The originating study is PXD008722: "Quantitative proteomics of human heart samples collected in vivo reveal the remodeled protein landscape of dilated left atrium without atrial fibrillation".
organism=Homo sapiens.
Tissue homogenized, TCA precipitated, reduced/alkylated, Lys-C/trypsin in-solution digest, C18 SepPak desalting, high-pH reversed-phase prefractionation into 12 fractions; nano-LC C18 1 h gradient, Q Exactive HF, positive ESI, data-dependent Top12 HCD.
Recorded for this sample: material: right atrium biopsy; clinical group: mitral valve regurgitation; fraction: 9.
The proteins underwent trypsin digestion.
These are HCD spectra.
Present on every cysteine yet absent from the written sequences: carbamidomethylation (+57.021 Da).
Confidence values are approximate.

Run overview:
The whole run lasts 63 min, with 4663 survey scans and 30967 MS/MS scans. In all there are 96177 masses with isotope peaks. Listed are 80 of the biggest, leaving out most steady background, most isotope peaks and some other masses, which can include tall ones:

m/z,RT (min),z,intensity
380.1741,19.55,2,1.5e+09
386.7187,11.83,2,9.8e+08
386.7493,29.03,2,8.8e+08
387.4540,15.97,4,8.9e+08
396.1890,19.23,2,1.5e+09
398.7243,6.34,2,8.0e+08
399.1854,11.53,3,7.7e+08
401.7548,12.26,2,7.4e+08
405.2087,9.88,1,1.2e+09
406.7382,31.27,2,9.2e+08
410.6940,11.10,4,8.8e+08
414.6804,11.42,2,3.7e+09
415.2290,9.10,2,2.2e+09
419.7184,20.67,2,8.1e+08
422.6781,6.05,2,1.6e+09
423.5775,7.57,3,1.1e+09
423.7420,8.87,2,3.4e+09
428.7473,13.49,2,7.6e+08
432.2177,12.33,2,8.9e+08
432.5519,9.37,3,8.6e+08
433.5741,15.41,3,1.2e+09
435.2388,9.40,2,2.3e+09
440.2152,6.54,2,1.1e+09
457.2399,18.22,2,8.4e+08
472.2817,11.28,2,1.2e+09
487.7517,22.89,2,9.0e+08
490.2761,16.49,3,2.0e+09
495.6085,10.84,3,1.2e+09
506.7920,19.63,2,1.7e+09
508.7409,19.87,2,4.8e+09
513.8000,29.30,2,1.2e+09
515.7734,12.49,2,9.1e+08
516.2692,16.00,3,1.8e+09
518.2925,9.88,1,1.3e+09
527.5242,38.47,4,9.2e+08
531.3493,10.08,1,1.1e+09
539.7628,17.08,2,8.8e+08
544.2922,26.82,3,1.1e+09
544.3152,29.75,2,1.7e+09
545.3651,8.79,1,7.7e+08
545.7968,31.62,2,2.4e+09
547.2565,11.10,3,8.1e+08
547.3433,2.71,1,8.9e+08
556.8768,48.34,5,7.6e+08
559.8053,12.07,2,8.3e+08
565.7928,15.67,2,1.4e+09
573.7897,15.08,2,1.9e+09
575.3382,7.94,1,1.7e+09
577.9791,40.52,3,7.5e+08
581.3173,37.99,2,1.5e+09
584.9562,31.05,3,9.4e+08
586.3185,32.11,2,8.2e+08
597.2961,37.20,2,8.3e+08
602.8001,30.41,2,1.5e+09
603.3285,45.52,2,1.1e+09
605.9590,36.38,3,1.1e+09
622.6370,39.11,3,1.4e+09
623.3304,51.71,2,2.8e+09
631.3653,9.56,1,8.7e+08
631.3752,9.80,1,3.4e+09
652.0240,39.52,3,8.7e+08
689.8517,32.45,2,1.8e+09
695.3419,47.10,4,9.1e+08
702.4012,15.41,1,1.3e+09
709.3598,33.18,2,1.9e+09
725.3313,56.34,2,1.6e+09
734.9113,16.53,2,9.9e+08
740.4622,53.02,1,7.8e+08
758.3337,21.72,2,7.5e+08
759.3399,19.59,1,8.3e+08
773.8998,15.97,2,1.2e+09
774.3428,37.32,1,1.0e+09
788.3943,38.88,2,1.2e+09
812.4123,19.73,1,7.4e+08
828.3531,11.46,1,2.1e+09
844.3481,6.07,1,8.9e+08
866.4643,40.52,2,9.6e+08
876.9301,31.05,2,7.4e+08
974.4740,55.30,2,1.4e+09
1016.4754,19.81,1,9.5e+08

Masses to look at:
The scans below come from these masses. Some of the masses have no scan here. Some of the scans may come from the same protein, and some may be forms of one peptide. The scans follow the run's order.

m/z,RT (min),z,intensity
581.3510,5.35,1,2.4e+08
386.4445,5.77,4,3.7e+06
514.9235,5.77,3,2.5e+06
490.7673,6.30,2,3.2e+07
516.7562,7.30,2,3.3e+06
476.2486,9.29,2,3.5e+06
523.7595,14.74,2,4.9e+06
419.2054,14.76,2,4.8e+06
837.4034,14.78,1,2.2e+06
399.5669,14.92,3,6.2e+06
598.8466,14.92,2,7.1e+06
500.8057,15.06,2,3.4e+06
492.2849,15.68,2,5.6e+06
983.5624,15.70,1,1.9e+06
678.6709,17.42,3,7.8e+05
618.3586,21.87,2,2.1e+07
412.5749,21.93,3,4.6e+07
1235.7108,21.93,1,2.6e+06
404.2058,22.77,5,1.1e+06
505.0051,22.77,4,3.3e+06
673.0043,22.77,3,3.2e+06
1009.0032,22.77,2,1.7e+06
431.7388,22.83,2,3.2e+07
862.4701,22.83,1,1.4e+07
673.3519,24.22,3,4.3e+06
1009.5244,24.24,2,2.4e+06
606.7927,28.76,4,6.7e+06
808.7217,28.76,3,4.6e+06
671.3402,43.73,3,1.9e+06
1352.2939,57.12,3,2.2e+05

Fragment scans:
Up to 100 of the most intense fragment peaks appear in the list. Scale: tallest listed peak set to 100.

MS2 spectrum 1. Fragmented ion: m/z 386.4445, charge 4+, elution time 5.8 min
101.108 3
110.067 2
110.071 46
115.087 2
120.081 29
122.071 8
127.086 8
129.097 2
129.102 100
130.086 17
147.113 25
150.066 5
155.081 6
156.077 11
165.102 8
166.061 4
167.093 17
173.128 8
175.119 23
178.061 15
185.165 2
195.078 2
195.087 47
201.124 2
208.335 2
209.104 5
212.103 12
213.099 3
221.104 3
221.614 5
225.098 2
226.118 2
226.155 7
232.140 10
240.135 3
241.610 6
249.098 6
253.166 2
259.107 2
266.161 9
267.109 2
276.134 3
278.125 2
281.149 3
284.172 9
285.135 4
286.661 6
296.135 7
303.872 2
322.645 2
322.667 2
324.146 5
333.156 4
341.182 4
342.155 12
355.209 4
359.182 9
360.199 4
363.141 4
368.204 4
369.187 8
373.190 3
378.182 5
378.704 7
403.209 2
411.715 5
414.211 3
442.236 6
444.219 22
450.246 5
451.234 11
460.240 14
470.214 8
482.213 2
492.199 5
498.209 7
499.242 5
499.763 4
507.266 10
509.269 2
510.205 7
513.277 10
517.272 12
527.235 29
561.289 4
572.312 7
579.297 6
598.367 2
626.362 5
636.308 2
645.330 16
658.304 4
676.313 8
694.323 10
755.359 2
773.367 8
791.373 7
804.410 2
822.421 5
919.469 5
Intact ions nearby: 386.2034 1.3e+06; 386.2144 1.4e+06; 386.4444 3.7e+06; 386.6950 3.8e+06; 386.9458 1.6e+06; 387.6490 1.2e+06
Peak annotations: [(101.108, "imm K"), (110.071, "imm H"), (120.081, "imm F"), (127.086, "internal GP-CO"), (129.102, "y1-H2O"), (130.086, "y1-NH3"), (147.113, "y1"), (155.081, "internal GP"), (167.093, "a2"), (195.087, "b2"), (209.104, "internal AH"), (225.098, "internal HS"), (226.155, "internal PK"), (266.161, "y2-H2O"), (276.134, "internal FQ"), (278.125, "internal HSA-H2O"), (281.149, "y5-H2O²⁺"), (284.172, "y2"), (285.135, "internal HF"), (296.135, "internal HSA"), (324.146, "b3-H2O"), (333.156, "internal FQG"), (341.182, "internal PKD"), (342.155, "b3"), (355.209, "y3"), (411.715, "y7²⁺"), (442.236, "y4"), (451.234, "y8-H2O²⁺"), (460.240, "y8²⁺"), (470.214, "b4"), (499.242, "a5"), (499.763, "y9-H2O²⁺"), (510.205, "b5-NH3"), (527.235, "b5"), (561.289, "y5-H2O"), (579.297, "y5"), (636.308, "internal PKDHSA"), (676.313, "y6-H2O"), (694.323, "y6"), (804.410, "y7-H2O"), (822.421, "y7"), (919.469, "y8")]
Peptide: GHFQGPPKDHSAHK
Estimated confidence: very high
Source protein: Xin actin-binding repeat-containing protein 1 (XIRP1, Q702N8)

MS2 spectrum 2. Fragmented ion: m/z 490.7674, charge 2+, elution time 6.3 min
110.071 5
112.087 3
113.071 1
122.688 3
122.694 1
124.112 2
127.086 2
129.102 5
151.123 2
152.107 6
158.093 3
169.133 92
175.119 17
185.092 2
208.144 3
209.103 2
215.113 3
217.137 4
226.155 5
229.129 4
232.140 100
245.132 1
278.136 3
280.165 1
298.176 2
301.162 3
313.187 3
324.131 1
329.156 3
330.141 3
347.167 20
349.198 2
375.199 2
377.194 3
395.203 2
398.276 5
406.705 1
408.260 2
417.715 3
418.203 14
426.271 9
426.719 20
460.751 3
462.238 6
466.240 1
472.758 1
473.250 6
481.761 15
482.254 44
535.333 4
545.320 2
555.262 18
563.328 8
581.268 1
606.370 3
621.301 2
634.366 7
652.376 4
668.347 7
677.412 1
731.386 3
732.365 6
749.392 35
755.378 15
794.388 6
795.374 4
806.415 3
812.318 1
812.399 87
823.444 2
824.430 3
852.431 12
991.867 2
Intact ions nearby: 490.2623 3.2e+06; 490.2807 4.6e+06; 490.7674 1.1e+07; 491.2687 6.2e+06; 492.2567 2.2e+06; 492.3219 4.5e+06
Peak annotations: [(112.087, "imm R-NH3"), (158.093, "y1-NH3"), (175.119, "y1"), (215.113, "y2-NH3"), (232.140, "y2"), (375.199, "b7²⁺"), (377.194, "y3-H2O"), (395.203, "y3"), (417.715, "y8-H2O²⁺"), (418.203, "y8-NH3²⁺"), (426.719, "y8²⁺"), (466.240, "y4"), (481.761, "p-H2O²⁺"), (482.254, "p-NH3²⁺"), (731.386, "b7-H2O"), (732.365, "b7-NH3"), (749.392, "b7"), (806.415, "b8"), (852.431, "y8")]
Peptide: KSKNGAYGR
Estimated confidence: low
Source protein: Transcriptional regulator ATRX (ATRX, P46100), if the peptide is right

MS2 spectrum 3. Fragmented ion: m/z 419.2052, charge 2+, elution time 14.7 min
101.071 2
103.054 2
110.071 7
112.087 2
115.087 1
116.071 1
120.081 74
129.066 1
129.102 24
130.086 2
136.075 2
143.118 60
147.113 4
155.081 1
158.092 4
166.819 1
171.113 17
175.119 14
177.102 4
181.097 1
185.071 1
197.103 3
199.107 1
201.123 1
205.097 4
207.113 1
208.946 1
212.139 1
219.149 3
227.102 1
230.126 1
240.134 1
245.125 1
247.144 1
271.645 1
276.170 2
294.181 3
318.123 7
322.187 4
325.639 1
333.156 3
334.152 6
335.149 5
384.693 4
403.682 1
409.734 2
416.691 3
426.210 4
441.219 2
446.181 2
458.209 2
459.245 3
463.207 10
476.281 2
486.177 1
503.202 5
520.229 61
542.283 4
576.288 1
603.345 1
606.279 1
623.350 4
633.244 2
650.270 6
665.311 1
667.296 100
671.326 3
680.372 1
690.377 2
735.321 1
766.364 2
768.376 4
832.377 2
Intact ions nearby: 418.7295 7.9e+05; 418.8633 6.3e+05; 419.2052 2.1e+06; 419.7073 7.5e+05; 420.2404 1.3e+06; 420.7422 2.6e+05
Peak annotations: [(101.071, "imm Q"), (112.087, "imm R-NH3"), (120.081, "imm F"), (143.118, "a2"), (158.092, "y1-NH3"), (171.113, "b2"), (175.119, "y1"), (177.102, "internal FG-CO"), (205.097, "internal FG"), (219.149, "internal VF-CO"), (247.144, "internal VF"), (318.123, "y2-NH3"), (325.639, "y5-NH3²⁺"), (333.156, "internal FGQ"), (334.152, "y5²⁺"), (335.149, "y2"), (446.181, "y3-NH3"), (463.207, "y3"), (503.202, "y4-NH3"), (520.229, "y4"), (650.270, "y5-NH3"), (667.296, "y5"), (766.364, "y6")]
Peptide: AVFGQCR
Estimated confidence: very high
Source protein: Carotenoid-cleaving dioxygenase, mitochondrial (BCO2, Q9BYV7)

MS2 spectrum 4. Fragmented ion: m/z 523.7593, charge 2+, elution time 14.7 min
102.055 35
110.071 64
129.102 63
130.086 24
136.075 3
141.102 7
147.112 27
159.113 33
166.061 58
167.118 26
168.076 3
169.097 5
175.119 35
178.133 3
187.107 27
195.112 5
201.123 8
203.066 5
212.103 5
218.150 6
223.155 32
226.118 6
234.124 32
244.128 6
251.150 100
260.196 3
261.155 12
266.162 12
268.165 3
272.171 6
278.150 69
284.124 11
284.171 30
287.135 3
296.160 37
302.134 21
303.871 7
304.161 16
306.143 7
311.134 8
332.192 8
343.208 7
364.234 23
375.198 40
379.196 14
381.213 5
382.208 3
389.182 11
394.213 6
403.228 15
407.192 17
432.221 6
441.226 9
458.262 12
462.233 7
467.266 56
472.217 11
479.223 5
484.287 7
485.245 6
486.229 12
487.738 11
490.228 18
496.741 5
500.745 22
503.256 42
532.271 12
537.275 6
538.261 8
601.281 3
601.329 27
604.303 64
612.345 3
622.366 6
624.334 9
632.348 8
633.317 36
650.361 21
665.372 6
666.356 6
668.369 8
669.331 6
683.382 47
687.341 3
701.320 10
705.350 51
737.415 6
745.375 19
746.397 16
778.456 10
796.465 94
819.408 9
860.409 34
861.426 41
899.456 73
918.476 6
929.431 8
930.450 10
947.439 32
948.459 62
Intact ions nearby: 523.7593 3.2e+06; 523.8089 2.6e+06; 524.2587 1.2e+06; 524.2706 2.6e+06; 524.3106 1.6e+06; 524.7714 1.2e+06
Peak annotations: [(102.055, "imm E"), (159.113, "a2"), (169.097, "b2-H2O"), (175.119, "y1"), (187.107, "b2"), (284.124, "b3-H2O"), (287.135, "y2-NH3"), (302.134, "b3"), (304.161, "y2"), (601.329, "y5"), (860.409, "y8"), (929.431, "y9-H2O"), (947.439, "y9")]
Peptide: VSN[+0.9840]GSPSLER
Estimated confidence: high
Source protein: Cyclin-dependent kinase inhibitor 1B (CDKN1B, P46527)

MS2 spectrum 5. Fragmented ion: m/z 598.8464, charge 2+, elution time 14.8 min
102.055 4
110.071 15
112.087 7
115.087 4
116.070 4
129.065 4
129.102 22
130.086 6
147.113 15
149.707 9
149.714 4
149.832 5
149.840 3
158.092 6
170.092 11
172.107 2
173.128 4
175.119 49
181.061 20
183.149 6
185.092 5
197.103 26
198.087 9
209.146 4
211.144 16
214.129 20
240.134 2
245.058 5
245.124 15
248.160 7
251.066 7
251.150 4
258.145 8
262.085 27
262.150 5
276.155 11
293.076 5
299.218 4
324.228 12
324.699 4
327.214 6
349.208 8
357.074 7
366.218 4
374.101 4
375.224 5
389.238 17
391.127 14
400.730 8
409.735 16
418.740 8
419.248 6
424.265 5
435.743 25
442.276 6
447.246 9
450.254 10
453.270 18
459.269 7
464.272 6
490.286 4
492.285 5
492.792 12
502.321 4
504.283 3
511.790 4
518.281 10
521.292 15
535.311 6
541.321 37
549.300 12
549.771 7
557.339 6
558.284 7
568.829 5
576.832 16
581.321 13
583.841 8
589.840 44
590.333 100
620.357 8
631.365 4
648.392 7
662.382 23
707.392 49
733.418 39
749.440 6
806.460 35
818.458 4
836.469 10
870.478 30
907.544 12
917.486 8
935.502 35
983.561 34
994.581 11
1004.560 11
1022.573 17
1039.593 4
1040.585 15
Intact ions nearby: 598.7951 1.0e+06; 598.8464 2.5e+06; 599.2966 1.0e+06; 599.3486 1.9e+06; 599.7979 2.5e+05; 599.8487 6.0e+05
Peak annotations: [(110.071, "imm H"), (112.087, "imm R-NH3"), (158.092, "y1-NH3"), (175.119, "y1"), (197.103, "b2-NH3"), (214.129, "b2"), (245.124, "y2-NH3"), (251.150, "internal LH"), (262.150, "y2"), (299.218, "a3"), (324.699, "b6²⁺"), (327.214, "b3"), (366.218, "b7-H2O²⁺"), (375.224, "b7²⁺"), (409.735, "b8-H2O²⁺"), (418.740, "b8²⁺"), (435.743, "y8²⁺"), (447.246, "b4-NH3"), (459.269, "b9-H2O²⁺"), (464.272, "b4"), (492.285, "y9²⁺"), (511.790, "b10²⁺"), (518.281, "b5-NH3"), (535.311, "b5"), (549.300, "y5"), (589.840, "p-H2O²⁺"), (590.333, "p-NH3²⁺"), (631.365, "b6-NH3"), (648.392, "b6"), (662.382, "y6"), (733.418, "y7"), (749.440, "b7"), (818.458, "b8-H2O"), (836.469, "b8"), (870.478, "y8"), (983.561, "y9"), (994.581, "a10"), (1004.560, "b10-H2O"), (1022.573, "b10")]
Peptide: GRLHALTSVSR
Estimated confidence: very high
Source protein: Xin actin-binding repeat-containing protein 1 (XIRP1, Q702N8)

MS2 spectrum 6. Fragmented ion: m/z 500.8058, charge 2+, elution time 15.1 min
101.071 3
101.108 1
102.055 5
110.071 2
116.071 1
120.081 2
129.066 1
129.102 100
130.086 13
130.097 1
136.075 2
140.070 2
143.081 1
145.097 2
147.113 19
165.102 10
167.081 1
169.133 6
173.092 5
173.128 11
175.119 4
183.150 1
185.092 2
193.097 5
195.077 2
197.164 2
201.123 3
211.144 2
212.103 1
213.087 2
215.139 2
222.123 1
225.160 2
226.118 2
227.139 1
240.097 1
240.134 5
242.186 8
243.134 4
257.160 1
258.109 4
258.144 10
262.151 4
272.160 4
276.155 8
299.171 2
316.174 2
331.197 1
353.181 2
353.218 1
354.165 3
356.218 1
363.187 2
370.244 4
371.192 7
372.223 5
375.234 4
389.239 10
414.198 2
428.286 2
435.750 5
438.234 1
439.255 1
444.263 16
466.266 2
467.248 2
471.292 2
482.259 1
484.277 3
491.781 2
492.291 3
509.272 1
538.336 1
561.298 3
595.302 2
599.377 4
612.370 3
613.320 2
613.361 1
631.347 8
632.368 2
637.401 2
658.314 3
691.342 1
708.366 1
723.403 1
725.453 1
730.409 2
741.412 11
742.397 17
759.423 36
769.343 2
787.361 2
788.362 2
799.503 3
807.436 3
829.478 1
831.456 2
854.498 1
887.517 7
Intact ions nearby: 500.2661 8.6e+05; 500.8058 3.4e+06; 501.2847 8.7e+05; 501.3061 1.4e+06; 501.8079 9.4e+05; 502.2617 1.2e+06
Peak annotations: [(101.071, "imm Q"), (101.108, "imm K"), (102.055, "imm E"), (129.102, "y1-H2O"), (130.086, "y1-NH3"), (147.113, "y1"), (225.160, "b2-NH3"), (242.186, "b2"), (258.144, "y2-H2O"), (276.155, "y2"), (353.181, "internal QEI-H2O"), (353.218, "b3-NH3"), (356.218, "internal EIL"), (370.244, "b3"), (371.192, "internal QEI"), (389.239, "y3"), (435.750, "y7-NH3²⁺"), (444.263, "y7²⁺"), (482.259, "b4-NH3"), (484.277, "internal QEIL"), (492.291, "p-NH3²⁺"), (612.370, "b5"), (725.453, "b6"), (741.412, "y6-H2O"), (742.397, "y6-NH3"), (759.423, "y6"), (854.498, "b7"), (887.517, "y7")]
Peptide: LKQEILEK
Estimated confidence: very high
Source protein: FK506-binding protein 15 (FKBP15, Q5T1M5)

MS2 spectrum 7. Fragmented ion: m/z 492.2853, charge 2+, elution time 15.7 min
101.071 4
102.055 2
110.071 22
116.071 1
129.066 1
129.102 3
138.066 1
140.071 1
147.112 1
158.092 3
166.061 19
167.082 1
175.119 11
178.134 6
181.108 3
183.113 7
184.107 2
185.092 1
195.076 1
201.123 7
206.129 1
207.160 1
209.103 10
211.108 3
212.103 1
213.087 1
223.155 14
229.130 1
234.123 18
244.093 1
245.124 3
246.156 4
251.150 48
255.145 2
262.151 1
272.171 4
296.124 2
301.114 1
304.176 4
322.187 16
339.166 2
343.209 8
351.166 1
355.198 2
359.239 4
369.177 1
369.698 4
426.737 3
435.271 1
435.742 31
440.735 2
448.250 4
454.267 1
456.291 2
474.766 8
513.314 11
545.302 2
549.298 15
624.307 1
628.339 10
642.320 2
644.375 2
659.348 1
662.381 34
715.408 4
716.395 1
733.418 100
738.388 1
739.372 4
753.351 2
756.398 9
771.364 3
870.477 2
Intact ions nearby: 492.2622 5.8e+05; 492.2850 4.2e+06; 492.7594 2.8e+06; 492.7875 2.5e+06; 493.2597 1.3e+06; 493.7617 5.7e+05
Against scan 5, this peptide measures about 213.12 Da lighter. The peaks in common include scan 5's y1, y2, y5, y6, y7, y8 and y8²⁺. Moved by the same mass: that scan's b4 to 251.150 (b2 here), b5 to 322.187 (b3 here), b6 to 435.271 (b4 here).
Peak annotations: [(110.071, "imm H"), (158.092, "y1-NH3"), (175.119, "y1"), (181.108, "internal HA-CO"), (209.103, "internal HA"), (223.155, "a2"), (245.124, "y2-NH3"), (251.150, "b2"), (262.151, "y2"), (304.176, "b3-H2O"), (322.187, "b3"), (343.209, "y3-H2O"), (426.737, "y8-H2O²⁺"), (435.271, "b4"), (435.742, "y8²⁺"), (448.250, "y4"), (549.298, "y5"), (644.375, "y6-H2O"), (662.381, "y6"), (715.408, "y7-H2O"), (716.395, "y7-NH3"), (733.418, "y7"), (870.477, "y8")]
Peptide: LHALTSVSR
Estimated confidence: very high
Source protein: Xin actin-binding repeat-containing protein 1 (XIRP1, Q702N8)

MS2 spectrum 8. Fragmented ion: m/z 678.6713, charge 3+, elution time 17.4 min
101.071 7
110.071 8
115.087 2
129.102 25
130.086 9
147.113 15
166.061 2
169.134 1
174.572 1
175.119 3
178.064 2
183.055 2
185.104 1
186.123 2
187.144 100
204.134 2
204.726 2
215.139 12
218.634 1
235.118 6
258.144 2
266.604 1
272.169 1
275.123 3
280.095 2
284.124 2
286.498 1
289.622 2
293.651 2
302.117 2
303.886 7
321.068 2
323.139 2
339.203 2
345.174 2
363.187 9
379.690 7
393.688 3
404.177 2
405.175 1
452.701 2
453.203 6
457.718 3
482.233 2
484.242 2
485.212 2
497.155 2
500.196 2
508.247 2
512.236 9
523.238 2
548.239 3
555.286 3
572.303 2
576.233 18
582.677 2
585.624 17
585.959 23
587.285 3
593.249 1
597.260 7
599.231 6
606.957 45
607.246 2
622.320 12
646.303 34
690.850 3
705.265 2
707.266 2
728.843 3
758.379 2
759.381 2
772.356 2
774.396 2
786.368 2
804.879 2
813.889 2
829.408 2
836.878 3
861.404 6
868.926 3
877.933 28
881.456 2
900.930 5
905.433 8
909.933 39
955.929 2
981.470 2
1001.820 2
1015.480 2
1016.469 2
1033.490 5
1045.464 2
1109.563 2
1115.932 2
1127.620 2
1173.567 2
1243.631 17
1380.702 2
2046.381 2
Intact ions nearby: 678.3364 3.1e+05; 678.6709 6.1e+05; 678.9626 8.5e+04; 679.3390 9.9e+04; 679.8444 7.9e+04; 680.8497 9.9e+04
Peak annotations: [(101.071, "imm Q"), (110.071, "imm H"), (129.102, "y1-H2O"), (130.086, "y1-NH3"), (147.113, "y1"), (187.144, "a2"), (215.139, "b2"), (235.118, "internal HP"), (258.144, "y2-H2O"), (275.123, "internal HH"), (284.124, "internal PAD"), (302.117, "internal PGM[+15.9949]"), (339.203, "internal PIQ"), (345.174, "y3-H2O"), (363.187, "y3"), (500.196, "internal PADSE"), (508.247, "y9-H2O²⁺"), (576.233, "internal PGM[+15.9949]HH"), (606.957, "y16³⁺"), (622.320, "y11²⁺"), (646.303, "y6"), (690.850, "y12²⁺"), (759.381, "y13²⁺"), (772.356, "b7-H2O"), (774.396, "y7"), (829.408, "y15-CH4SO²⁺"), (861.404, "y15²⁺"), (877.933, "y16-CH4SO²⁺"), (900.930, "y16-H2O²⁺"), (905.433, "y8"), (909.933, "y16²⁺"), (1015.480, "y9-H2O"), (1016.469, "y9-NH3"), (1033.490, "y9"), (1243.631, "y11"), (1380.702, "y12")]
Peptide: TLPGM[+15.9949]HHPIQMKPADSEK isolated at M+1
Estimated confidence: high
Close rivals: TLP[+15.9949]GMHHPIQMKPADSEK isolated at M+1 (very low)
Source protein: CUGBP Elav-like family member 2 (CELF2, O95319)

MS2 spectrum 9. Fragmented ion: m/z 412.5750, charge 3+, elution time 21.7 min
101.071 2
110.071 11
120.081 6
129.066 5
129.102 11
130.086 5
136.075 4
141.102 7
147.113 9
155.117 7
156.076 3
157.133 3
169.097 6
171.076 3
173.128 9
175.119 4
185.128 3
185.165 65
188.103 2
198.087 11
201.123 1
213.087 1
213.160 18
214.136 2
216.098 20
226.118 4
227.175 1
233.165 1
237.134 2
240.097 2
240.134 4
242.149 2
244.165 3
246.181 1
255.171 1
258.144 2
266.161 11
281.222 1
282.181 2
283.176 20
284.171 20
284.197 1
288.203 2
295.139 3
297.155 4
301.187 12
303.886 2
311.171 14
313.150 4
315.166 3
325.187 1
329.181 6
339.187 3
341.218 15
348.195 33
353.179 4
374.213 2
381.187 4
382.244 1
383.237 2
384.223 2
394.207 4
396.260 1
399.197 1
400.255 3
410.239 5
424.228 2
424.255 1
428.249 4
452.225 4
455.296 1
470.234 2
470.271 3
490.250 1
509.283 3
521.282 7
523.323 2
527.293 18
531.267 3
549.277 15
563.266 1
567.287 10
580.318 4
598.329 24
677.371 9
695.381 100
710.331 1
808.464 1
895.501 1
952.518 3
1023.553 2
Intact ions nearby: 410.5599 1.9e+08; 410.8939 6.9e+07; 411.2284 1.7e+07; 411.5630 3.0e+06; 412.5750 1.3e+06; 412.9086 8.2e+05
Peak annotations: [(101.071, "internal AG-CO"), (110.071, "imm H"), (129.066, "internal AG"), (129.102, "y1-H2O"), (130.086, "y1-NH3"), (141.102, "internal PA-CO"), (147.113, "y1"), (157.133, "internal IA-CO"), (169.097, "internal PA"), (173.128, "internal SI-CO"), (185.128, "internal IA"), (185.165, "a2"), (198.087, "internal AGS-H2O"), (201.123, "internal SI"), (213.160, "b2"), (216.098, "internal AGS"), (226.118, "internal PAG"), (237.134, "internal VH"), (240.134, "internal GSI-H2O"), (242.149, "internal IAG"), (258.144, "internal GSI"), (266.161, "y2-H2O"), (282.181, "internal IPA"), (284.171, "y2"), (284.197, "b3"), (313.150, "internal PAGS"), (315.166, "internal AGSV"), (329.181, "internal IAGS"), (339.187, "y7-H2O²⁺"), (341.218, "b4"), (348.195, "y7²⁺"), (381.187, "internal GSVH"), (383.237, "y3"), (400.255, "a5"), (410.239, "b5-H2O"), (428.249, "b5"), (470.271, "y4"), (509.283, "y5-H2O"), (523.323, "b6-H2O"), (527.293, "y5"), (549.277, "internal PAGSVH"), (580.318, "y6-H2O"), (598.329, "y6"), (677.371, "y7-H2O"), (695.381, "y7"), (808.464, "y8"), (895.501, "y9"), (952.518, "y10"), (1023.553, "y11")]
Peptide: VIAGSIPAGSVHK
Estimated confidence: very high
Source protein: Xin actin-binding repeat-containing protein 1 (XIRP1, Q702N8)

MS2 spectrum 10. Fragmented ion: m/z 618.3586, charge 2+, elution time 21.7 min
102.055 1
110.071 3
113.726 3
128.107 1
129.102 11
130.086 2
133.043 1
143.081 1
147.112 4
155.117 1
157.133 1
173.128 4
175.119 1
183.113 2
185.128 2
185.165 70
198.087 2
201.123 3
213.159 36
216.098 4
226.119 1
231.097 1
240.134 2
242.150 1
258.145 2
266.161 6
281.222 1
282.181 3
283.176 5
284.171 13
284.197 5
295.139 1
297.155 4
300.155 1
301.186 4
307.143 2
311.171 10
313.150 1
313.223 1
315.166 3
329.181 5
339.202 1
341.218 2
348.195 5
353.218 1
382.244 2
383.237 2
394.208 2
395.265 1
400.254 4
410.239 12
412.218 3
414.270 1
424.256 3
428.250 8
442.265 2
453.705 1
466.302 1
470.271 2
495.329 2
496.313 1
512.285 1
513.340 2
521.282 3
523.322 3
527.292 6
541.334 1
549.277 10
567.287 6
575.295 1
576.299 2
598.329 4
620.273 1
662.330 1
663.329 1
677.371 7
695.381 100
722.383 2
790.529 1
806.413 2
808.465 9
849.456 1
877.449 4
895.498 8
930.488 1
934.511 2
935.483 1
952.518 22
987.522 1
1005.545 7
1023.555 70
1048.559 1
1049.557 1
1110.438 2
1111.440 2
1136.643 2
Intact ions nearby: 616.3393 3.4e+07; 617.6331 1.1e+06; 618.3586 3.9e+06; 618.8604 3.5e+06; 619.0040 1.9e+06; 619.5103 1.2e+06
Same neutral mass as scan 9, in a different charge state and at about the same time. Shared peaks include scan 9's y5, y6, y7, y7²⁺, y8, y9, y10 and y11.
Peak annotations: [(110.071, "imm H"), (129.102, "y1-H2O"), (130.086, "y1-NH3"), (147.112, "y1"), (157.133, "internal IA-CO"), (173.128, "internal SI-CO"), (183.113, "internal SI-H2O"), (185.128, "internal IA"), (185.165, "a2"), (198.087, "internal AGS-H2O"), (201.123, "internal SI"), (213.159, "b2"), (216.098, "internal AGS"), (226.119, "internal PAG"), (240.134, "internal GSI-H2O"), (242.150, "internal IAG"), (258.145, "internal GSI"), (266.161, "y2-H2O"), (282.181, "internal IPA"), (284.171, "y2"), (284.197, "b3"), (313.150, "internal PAGS"), (313.223, "a4"), (315.166, "internal AGSV"), (329.181, "internal IAGS"), (339.202, "internal IPAG"), (341.218, "b4"), (348.195, "y7²⁺"), (383.237, "y3"), (400.254, "a5"), (410.239, "b5-H2O"), (412.218, "internal PAGSV"), (428.250, "b5"), (470.271, "y4"), (512.285, "y11²⁺"), (513.340, "a6"), (523.322, "b6-H2O"), (527.292, "y5"), (541.334, "b6"), (549.277, "internal PAGSVH"), (598.329, "y6"), (677.371, "y7-H2O"), (695.381, "y7"), (808.465, "y8"), (895.498, "y9"), (934.511, "y10-H2O"), (952.518, "y10"), (1005.545, "y11-H2O"), (1023.555, "y11"), (1136.643, "y12")]
Peptide: VIAGSIPAGSVHK
Estimated confidence: very high
Source protein: Xin actin-binding repeat-containing protein 1 (XIRP1, Q702N8)

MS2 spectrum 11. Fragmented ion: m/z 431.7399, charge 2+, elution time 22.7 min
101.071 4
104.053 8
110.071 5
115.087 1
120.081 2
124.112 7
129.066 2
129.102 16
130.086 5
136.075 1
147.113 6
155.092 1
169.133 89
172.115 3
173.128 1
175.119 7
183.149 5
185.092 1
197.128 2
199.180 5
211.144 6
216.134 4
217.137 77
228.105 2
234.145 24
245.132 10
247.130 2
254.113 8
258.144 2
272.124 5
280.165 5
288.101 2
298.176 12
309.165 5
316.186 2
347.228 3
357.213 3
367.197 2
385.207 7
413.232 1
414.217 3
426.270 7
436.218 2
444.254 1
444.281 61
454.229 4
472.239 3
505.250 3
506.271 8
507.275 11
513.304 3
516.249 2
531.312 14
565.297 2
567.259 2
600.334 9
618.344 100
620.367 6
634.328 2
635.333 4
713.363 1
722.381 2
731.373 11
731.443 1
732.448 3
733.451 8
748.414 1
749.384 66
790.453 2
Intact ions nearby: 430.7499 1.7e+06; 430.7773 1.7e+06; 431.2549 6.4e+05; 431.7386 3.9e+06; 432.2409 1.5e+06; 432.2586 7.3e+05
Peak annotations: [(104.053, "imm M"), (129.102, "y1-H2O"), (130.086, "y1-NH3"), (147.113, "y1"), (183.149, "internal PL-CO"), (185.092, "internal SP"), (211.144, "internal PL"), (216.134, "y2-H2O"), (217.137, "a2"), (234.145, "y2"), (245.132, "b2"), (254.113, "internal SSP-H2O"), (272.124, "internal SSP"), (280.165, "internal SPL-H2O"), (298.176, "internal SPL"), (347.228, "y3"), (385.207, "internal SSPL"), (426.270, "y4-H2O"), (444.281, "y4"), (513.304, "y5-H2O"), (516.249, "b5"), (531.312, "y5"), (600.334, "y6-H2O"), (618.344, "y6"), (731.373, "y7-H2O"), (749.384, "y7")]
Peptide: IMSSPLSK
Estimated confidence: very high
Source protein: Ribosomal protein uL24-like (RPL26L1, Q9UNX3) (or a close relative)

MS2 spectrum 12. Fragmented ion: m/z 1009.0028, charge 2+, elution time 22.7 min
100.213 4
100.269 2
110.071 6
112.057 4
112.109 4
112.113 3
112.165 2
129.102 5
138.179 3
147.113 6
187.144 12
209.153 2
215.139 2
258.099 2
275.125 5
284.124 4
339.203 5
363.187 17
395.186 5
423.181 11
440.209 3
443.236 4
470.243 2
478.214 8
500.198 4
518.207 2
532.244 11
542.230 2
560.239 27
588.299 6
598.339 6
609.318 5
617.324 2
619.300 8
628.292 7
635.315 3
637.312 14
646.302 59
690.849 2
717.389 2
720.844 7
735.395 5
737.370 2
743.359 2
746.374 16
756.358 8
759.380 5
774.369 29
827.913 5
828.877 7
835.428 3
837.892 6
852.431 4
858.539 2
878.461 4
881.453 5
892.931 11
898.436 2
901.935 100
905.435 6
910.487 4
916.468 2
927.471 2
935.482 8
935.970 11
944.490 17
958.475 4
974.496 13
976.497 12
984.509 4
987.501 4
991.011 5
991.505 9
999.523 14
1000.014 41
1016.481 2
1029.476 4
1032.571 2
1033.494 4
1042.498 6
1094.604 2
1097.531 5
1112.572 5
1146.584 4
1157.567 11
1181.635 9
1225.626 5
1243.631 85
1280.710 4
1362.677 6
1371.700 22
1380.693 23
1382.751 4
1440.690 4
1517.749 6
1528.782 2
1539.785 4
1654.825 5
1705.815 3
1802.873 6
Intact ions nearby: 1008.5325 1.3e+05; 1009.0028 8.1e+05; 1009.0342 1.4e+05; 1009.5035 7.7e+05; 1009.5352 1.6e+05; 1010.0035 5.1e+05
Peak annotations: [(110.071, "imm H"), (129.102, "y1-H2O"), (147.113, "y1"), (187.144, "a2"), (215.139, "b2"), (275.125, "internal HH"), (284.124, "internal PAD"), (339.203, "internal PIQ"), (363.187, "y3"), (423.181, "internal PGMH"), (470.243, "internal PIQM"), (478.214, "y4"), (500.198, "internal PADSE"), (560.239, "internal PGMHH"), (598.339, "internal PIQMK"), (609.318, "a6"), (619.300, "b6-H2O"), (628.292, "y6-H2O"), (637.312, "b6"), (646.302, "y6"), (690.849, "y12²⁺"), (746.374, "a7"), (756.358, "b7-H2O"), (759.380, "y13²⁺"), (774.369, "b7"), (827.913, "b15²⁺"), (892.931, "y16-H2O²⁺"), (901.935, "y16²⁺"), (905.435, "y8"), (958.475, "y17²⁺"), (984.509, "b9"), (1033.494, "y9"), (1112.572, "b10"), (1146.584, "y10"), (1225.626, "y11-H2O"), (1362.677, "y12-H2O"), (1371.700, "b12"), (1380.693, "y12"), (1517.749, "y13"), (1539.785, "b14"), (1654.825, "b15"), (1705.815, "y15"), (1802.873, "y16")]
Peptide: TLPGMHHPIQMKPADSEK
Estimated confidence: very high
Source protein: CUGBP Elav-like family member 2 (CELF2, O95319)

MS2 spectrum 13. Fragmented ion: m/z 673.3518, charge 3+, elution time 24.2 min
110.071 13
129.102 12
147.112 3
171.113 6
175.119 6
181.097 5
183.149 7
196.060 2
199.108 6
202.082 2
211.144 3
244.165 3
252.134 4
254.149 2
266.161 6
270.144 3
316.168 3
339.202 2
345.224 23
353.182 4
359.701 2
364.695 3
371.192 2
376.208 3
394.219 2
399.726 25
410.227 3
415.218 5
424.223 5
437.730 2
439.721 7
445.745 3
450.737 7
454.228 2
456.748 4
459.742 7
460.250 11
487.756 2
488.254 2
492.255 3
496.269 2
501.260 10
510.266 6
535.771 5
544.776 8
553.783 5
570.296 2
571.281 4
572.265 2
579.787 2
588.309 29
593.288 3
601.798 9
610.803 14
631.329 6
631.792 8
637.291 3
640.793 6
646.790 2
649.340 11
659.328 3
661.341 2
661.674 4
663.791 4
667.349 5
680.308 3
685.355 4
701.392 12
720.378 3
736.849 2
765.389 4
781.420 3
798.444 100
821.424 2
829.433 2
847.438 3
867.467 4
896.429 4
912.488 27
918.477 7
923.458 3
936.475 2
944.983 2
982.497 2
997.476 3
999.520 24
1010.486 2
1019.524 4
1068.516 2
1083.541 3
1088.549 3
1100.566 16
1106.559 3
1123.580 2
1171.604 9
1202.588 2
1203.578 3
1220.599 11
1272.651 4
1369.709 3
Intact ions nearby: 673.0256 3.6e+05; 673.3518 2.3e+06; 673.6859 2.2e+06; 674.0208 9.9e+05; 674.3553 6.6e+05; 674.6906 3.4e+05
Peak annotations: [(110.071, "imm H"), (171.113, "internal GL"), (175.119, "y1"), (181.097, "internal PT-H2O"), (183.149, "internal PI-CO"), (199.108, "internal PT"), (202.082, "internal SN"), (211.144, "internal PI"), (252.134, "internal PTA-H2O"), (266.161, "b2"), (270.144, "internal PTA"), (316.168, "b6-H2O²⁺"), (339.202, "internal PIQ"), (345.224, "y3"), (353.182, "internal GPTP"), (364.695, "b7-H2O²⁺"), (371.192, "internal TPTA"), (376.208, "b3-H2O"), (394.219, "b3"), (399.726, "y7²⁺"), (415.218, "b8-H2O²⁺"), (424.223, "b8²⁺"), (450.737, "b9-H2O²⁺"), (454.228, "internal PIQD"), (456.748, "y8²⁺"), (459.742, "b9²⁺"), (460.250, "y4"), (501.260, "b10-H2O²⁺"), (510.266, "b10²⁺"), (544.776, "b11-H2O²⁺"), (553.783, "b11²⁺"), (570.296, "y5-H2O"), (571.281, "y5-NH3"), (572.265, "internal PTATSN"), (588.309, "y5"), (601.798, "b12-H2O²⁺"), (610.803, "b12²⁺"), (631.329, "b6-H2O"), (649.340, "b6"), (659.328, "b13²⁺"), (667.349, "p-H2O³⁺"), (685.355, "y13²⁺"), (701.392, "y6"), (781.420, "y7-NH3"), (798.444, "y7"), (829.433, "b8-H2O"), (847.438, "b8"), (912.488, "y8"), (918.477, "b9"), (982.497, "y9-NH3"), (999.520, "y9"), (1019.524, "b10"), (1083.541, "y10-NH3"), (1088.549, "b11-H2O"), (1100.566, "y10"), (1106.559, "b11"), (1171.604, "y11"), (1202.588, "b12-H2O"), (1203.578, "b12-NH3"), (1220.599, "b12"), (1272.651, "y12"), (1369.709, "y13")]
Peptide: HKQGPTPTATSNPIQDGLR
Estimated confidence: very high
Source protein: Xin actin-binding repeat-containing protein 1 (XIRP1, Q702N8)
Apparently also in the isolation window: EM[+15.9949]ATMKEEFGR [z=2] - y5 637.291, y6 765.389, y7 896.429, y8 997.476, y9 1068.516

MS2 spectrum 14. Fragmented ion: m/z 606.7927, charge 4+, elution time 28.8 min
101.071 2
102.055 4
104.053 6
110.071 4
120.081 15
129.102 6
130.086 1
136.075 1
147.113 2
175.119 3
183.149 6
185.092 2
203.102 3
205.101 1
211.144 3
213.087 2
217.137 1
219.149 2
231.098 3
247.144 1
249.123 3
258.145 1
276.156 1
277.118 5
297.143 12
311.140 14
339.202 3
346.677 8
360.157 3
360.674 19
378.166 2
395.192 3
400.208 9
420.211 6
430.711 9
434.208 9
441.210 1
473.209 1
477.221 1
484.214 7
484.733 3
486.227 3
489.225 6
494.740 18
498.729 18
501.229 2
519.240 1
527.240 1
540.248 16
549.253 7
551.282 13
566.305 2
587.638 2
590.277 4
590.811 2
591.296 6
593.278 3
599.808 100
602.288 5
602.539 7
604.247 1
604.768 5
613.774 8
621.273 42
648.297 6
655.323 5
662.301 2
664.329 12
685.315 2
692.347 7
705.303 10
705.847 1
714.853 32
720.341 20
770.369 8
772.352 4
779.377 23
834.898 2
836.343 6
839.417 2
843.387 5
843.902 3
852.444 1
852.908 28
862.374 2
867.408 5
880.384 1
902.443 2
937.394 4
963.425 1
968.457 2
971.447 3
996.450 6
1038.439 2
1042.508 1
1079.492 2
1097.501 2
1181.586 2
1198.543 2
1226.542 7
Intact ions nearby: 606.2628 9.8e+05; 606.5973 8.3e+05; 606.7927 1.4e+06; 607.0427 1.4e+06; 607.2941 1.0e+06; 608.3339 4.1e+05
Peak annotations: [(101.071, "imm Q"), (102.055, "imm E"), (110.071, "imm H"), (120.081, "imm F"), (175.119, "y1"), (183.149, "internal PL-CO"), (185.092, "a2"), (203.102, "internal ET-CO"), (211.144, "internal PL"), (213.087, "b2"), (219.149, "internal VF-CO"), (231.098, "internal ET"), (247.144, "internal VF"), (249.123, "internal FE-CO"), (277.118, "internal FE"), (311.140, "b5²⁺"), (339.202, "internal PLQ"), (360.157, "internal FET-H2O"), (360.674, "b6²⁺"), (378.166, "internal FET"), (395.192, "y7²⁺"), (400.208, "y11³⁺"), (430.711, "y8²⁺"), (434.208, "b7²⁺"), (484.214, "b4"), (486.227, "y9-NH3²⁺"), (489.225, "y4"), (494.740, "y9²⁺"), (498.729, "b8²⁺"), (540.248, "b9-H2O²⁺"), (549.253, "b9²⁺"), (551.282, "y10²⁺"), (591.296, "y11-NH3²⁺"), (593.278, "a5"), (599.808, "y11²⁺"), (602.288, "p-H2O⁴⁺"), (602.539, "p-NH3⁴⁺"), (604.247, "b5-NH3"), (604.768, "b10-H2O²⁺"), (613.774, "b10²⁺"), (621.273, "b5"), (655.323, "y12-H2O²⁺"), (662.301, "b11²⁺"), (664.329, "y12²⁺"), (685.315, "y6-NH3"), (692.347, "a6"), (705.847, "y13-H2O²⁺"), (714.853, "y13²⁺"), (720.341, "b6"), (770.369, "y14-H2O²⁺"), (772.352, "y7-NH3"), (779.377, "y14²⁺"), (839.417, "a7"), (843.387, "y8-NH3"), (843.902, "y15-H2O²⁺"), (852.908, "y15²⁺"), (867.408, "b7"), (902.443, "y16²⁺"), (968.457, "a8"), (971.447, "y9-NH3"), (996.450, "b8"), (1079.492, "b9-H2O"), (1097.501, "b9"), (1181.586, "y11-NH3"), (1198.543, "a10"), (1226.542, "b10")]
Peptide: [-17.0265]-QTDRHVFETEPLQASGRPCGR
Estimated confidence: very high
Source protein: Xin actin-binding repeat-containing protein 1 (XIRP1, Q702N8)
Apparently also in the isolation window: KQEDFMTTMDANEEK [z=3] - y1 147.113, y2 276.156, b4 501.229, y4 519.240, y5 590.277, b5 648.297, y6 705.303, y7 836.343, b7 880.384, y8 937.394, y9 1038.439

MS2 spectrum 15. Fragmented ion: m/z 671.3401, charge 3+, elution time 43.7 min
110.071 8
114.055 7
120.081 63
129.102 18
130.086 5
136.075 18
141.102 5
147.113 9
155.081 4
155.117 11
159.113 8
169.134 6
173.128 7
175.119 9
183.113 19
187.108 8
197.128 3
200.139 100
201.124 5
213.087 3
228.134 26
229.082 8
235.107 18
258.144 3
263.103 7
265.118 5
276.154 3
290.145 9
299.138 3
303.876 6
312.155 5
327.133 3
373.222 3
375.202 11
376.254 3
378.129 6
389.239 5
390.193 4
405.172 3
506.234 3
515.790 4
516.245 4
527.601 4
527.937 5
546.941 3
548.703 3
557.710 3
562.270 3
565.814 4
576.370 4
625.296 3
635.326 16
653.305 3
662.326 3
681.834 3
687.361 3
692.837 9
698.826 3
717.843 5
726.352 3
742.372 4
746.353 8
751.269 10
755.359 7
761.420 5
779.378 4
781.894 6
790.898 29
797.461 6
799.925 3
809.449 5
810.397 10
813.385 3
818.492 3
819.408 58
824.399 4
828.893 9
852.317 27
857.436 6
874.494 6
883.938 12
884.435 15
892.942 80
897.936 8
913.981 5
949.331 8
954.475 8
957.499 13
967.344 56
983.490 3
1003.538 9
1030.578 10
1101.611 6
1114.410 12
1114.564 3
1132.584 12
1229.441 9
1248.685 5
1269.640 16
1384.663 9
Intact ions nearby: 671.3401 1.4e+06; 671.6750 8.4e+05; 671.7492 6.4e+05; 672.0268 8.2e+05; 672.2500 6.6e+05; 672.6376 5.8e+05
Peak annotations: [(110.071, "imm H"), (120.081, "imm F"), (129.102, "y1-H2O"), (130.086, "y1-NH3"), (147.113, "y1"), (155.081, "internal GP"), (169.134, "internal PV-CO"), (197.128, "internal PV"), (200.139, "a2"), (228.134, "b2"), (258.144, "y2-H2O"), (276.154, "y2"), (312.155, "internal PVD"), (375.202, "b3"), (389.239, "y3"), (635.326, "y10²⁺"), (692.837, "y11²⁺"), (742.372, "y12²⁺"), (761.420, "y6"), (781.894, "y13-H2O²⁺"), (790.898, "y13²⁺"), (810.397, "y14-H2O²⁺"), (819.408, "y14²⁺"), (874.494, "y7"), (883.938, "y15-H2O²⁺"), (884.435, "y15-NH3²⁺"), (892.942, "y15²⁺"), (1003.538, "y8"), (1114.564, "y9-H2O"), (1132.584, "y9"), (1269.640, "y10"), (1384.663, "y11")]
Peptide: NLFGPVDHEELTRDLEK
Estimated confidence: very high
Source protein: Cyclin-dependent kinase inhibitor 1B (CDKN1B, P46527)
Apparently also in the isolation window: VSLDVNHFAPDELTVKTK [z=3] - b2 187.108, y3 376.254, y5 576.370, y7 818.492, b9 983.490, y9 1030.578, y10 1101.611, y11 1248.685

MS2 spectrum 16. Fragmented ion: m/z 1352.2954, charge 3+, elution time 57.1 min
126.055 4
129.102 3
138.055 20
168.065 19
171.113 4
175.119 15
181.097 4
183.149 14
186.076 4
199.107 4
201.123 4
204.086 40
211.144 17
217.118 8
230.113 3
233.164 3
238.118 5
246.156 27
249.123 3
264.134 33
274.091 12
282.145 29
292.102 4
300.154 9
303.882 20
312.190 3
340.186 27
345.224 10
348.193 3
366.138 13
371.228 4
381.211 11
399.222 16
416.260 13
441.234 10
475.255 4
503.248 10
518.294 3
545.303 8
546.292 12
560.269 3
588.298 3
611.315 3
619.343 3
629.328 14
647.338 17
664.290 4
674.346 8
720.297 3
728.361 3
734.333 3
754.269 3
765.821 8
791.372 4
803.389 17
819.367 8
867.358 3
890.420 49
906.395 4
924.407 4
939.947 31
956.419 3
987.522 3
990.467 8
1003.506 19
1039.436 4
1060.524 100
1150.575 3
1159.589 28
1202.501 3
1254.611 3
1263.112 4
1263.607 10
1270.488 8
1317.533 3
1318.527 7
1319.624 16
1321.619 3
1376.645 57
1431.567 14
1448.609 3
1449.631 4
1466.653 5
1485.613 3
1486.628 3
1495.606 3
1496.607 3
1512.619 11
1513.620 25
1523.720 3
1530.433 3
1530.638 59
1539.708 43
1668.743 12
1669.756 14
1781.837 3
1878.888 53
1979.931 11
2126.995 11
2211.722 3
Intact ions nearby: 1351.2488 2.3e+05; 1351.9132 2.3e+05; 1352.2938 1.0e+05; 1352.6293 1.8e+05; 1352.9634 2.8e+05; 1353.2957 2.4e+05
Peak annotations: [(171.113, "internal GL"), (175.119, "y1"), (181.097, "internal PT-H2O"), (183.149, "internal PL-CO"), (199.107, "internal PT"), (201.123, "internal TV"), (211.144, "internal PL"), (233.164, "a2"), (246.156, "y2"), (249.123, "internal FT"), (282.145, "internal PTT-H2O"), (300.154, "internal PTT"), (312.190, "internal TPL"), (340.186, "internal PLE"), (345.224, "y3"), (348.193, "internal TVF"), (399.222, "internal VPTT"), (416.260, "y4"), (441.234, "internal TPLE"), (503.248, "internal PLEY"), (545.303, "y5"), (546.292, "internal PTTVF"), (560.269, "internal PLEYG"), (647.338, "internal PTTVFT"), (664.290, "b7"), (674.346, "y6"), (720.297, "internal PLEYGC"), (803.389, "y7"), (890.420, "y8"), (906.395, "b9-H2O"), (924.407, "b9"), (939.947, "y17²⁺"), (990.467, "y18²⁺"), (1003.506, "y9"), (1039.436, "b10"), (1060.524, "y10"), (1159.589, "y11"), (1202.501, "b11"), (1263.112, "y23²⁺"), (1263.607, "y23²⁺+i"), (1317.533, "b12"), (1319.624, "y12"), (1376.645, "y13"), (1431.567, "b13"), (1512.619, "b14-H2O"), (1513.620, "b14-NH3"), (1530.638, "b14"), (1539.708, "y14"), (1668.743, "y15"), (1669.756, "y15+i"), (1781.837, "y16"), (1878.888, "y17"), (1979.931, "y18"), (2126.995, "y19")]
Peptide: LFGGSSDLM[+15.9949]DYDNVPTTVFTPLEYGCVGLSEEEAVAR
Estimated confidence: very high
Source protein: Thioredoxin reductase 2, mitochondrial (TXNRD2, Q9NNW7)

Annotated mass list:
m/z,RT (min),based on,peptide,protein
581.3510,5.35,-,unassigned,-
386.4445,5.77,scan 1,GHFQGPPKDHSAHK,XIRP1
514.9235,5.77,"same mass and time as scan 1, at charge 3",GHFQGPPKDHSAHK,XIRP1
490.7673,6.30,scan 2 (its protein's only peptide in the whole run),KSKNGAYGR (uncertain),"ATRX, if the peptide is right (rests on one peptide)"
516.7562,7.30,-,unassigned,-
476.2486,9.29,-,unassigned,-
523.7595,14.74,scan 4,VSN[+0.9840]GSPSLER,CDKN1B
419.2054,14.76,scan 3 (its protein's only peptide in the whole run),AVFGQCR,BCO2 (rests on one peptide)
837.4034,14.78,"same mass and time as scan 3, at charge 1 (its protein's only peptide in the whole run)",AVFGQCR,BCO2 (rests on one peptide)
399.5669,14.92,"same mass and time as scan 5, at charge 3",GRLHALTSVSR,XIRP1
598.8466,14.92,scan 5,GRLHALTSVSR,XIRP1
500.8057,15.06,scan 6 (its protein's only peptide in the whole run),LKQEILEK,FKBP15 (rests on one peptide)
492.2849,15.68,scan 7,LHALTSVSR,XIRP1
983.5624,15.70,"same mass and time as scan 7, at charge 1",LHALTSVSR,XIRP1
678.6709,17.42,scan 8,TLPGM[+15.9949]HHPIQMKPADSEK isolated at M+1 (site uncertain),CELF2
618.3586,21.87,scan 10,VIAGSIPAGSVHK,XIRP1
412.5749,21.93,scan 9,VIAGSIPAGSVHK,XIRP1
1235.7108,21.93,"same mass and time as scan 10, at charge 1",VIAGSIPAGSVHK,XIRP1
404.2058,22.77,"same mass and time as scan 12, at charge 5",TLPGMHHPIQMKPADSEK,CELF2
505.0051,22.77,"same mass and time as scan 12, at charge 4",TLPGMHHPIQMKPADSEK,CELF2
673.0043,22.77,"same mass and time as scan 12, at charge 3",TLPGMHHPIQMKPADSEK,CELF2
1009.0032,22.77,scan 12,TLPGMHHPIQMKPADSEK,CELF2
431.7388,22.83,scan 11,IMSSPLSK,RPL26L1 (or a close relative)
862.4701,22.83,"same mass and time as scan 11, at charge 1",IMSSPLSK,RPL26L1 (or a close relative)
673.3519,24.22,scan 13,HKQGPTPTATSNPIQDGLR,XIRP1
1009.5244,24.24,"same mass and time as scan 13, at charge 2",HKQGPTPTATSNPIQDGLR,XIRP1
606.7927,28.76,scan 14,[-17.0265]-QTDRHVFETEPLQASGRPCGR,XIRP1
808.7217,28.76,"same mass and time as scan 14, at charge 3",[-17.0265]-QTDRHVFETEPLQASGRPCGR,XIRP1
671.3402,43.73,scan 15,NLFGPVDHEELTRDLEK,CDKN1B
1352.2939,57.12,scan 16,LFGGSSDLM[+15.9949]DYDNVPTTVFTPLEYGCVGLSEEEAVAR,TXNRD2

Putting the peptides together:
- Scans 1, 5, 7, 9, 10, 13 and 14: 6 peptides of Xin actin-binding repeat-containing protein 1 (XIRP1, Q702N8). These scans cover residues 491-501, 657-677, 715-727, 1076-1094 and 1572-1585 of its 1843 residues.
- Scans 4 and 15: 2 peptides of Cyclin-dependent kinase inhibitor 1B (CDKN1B, P46527). These scans cover residues 6-15 and 31-47 of its 198 residues.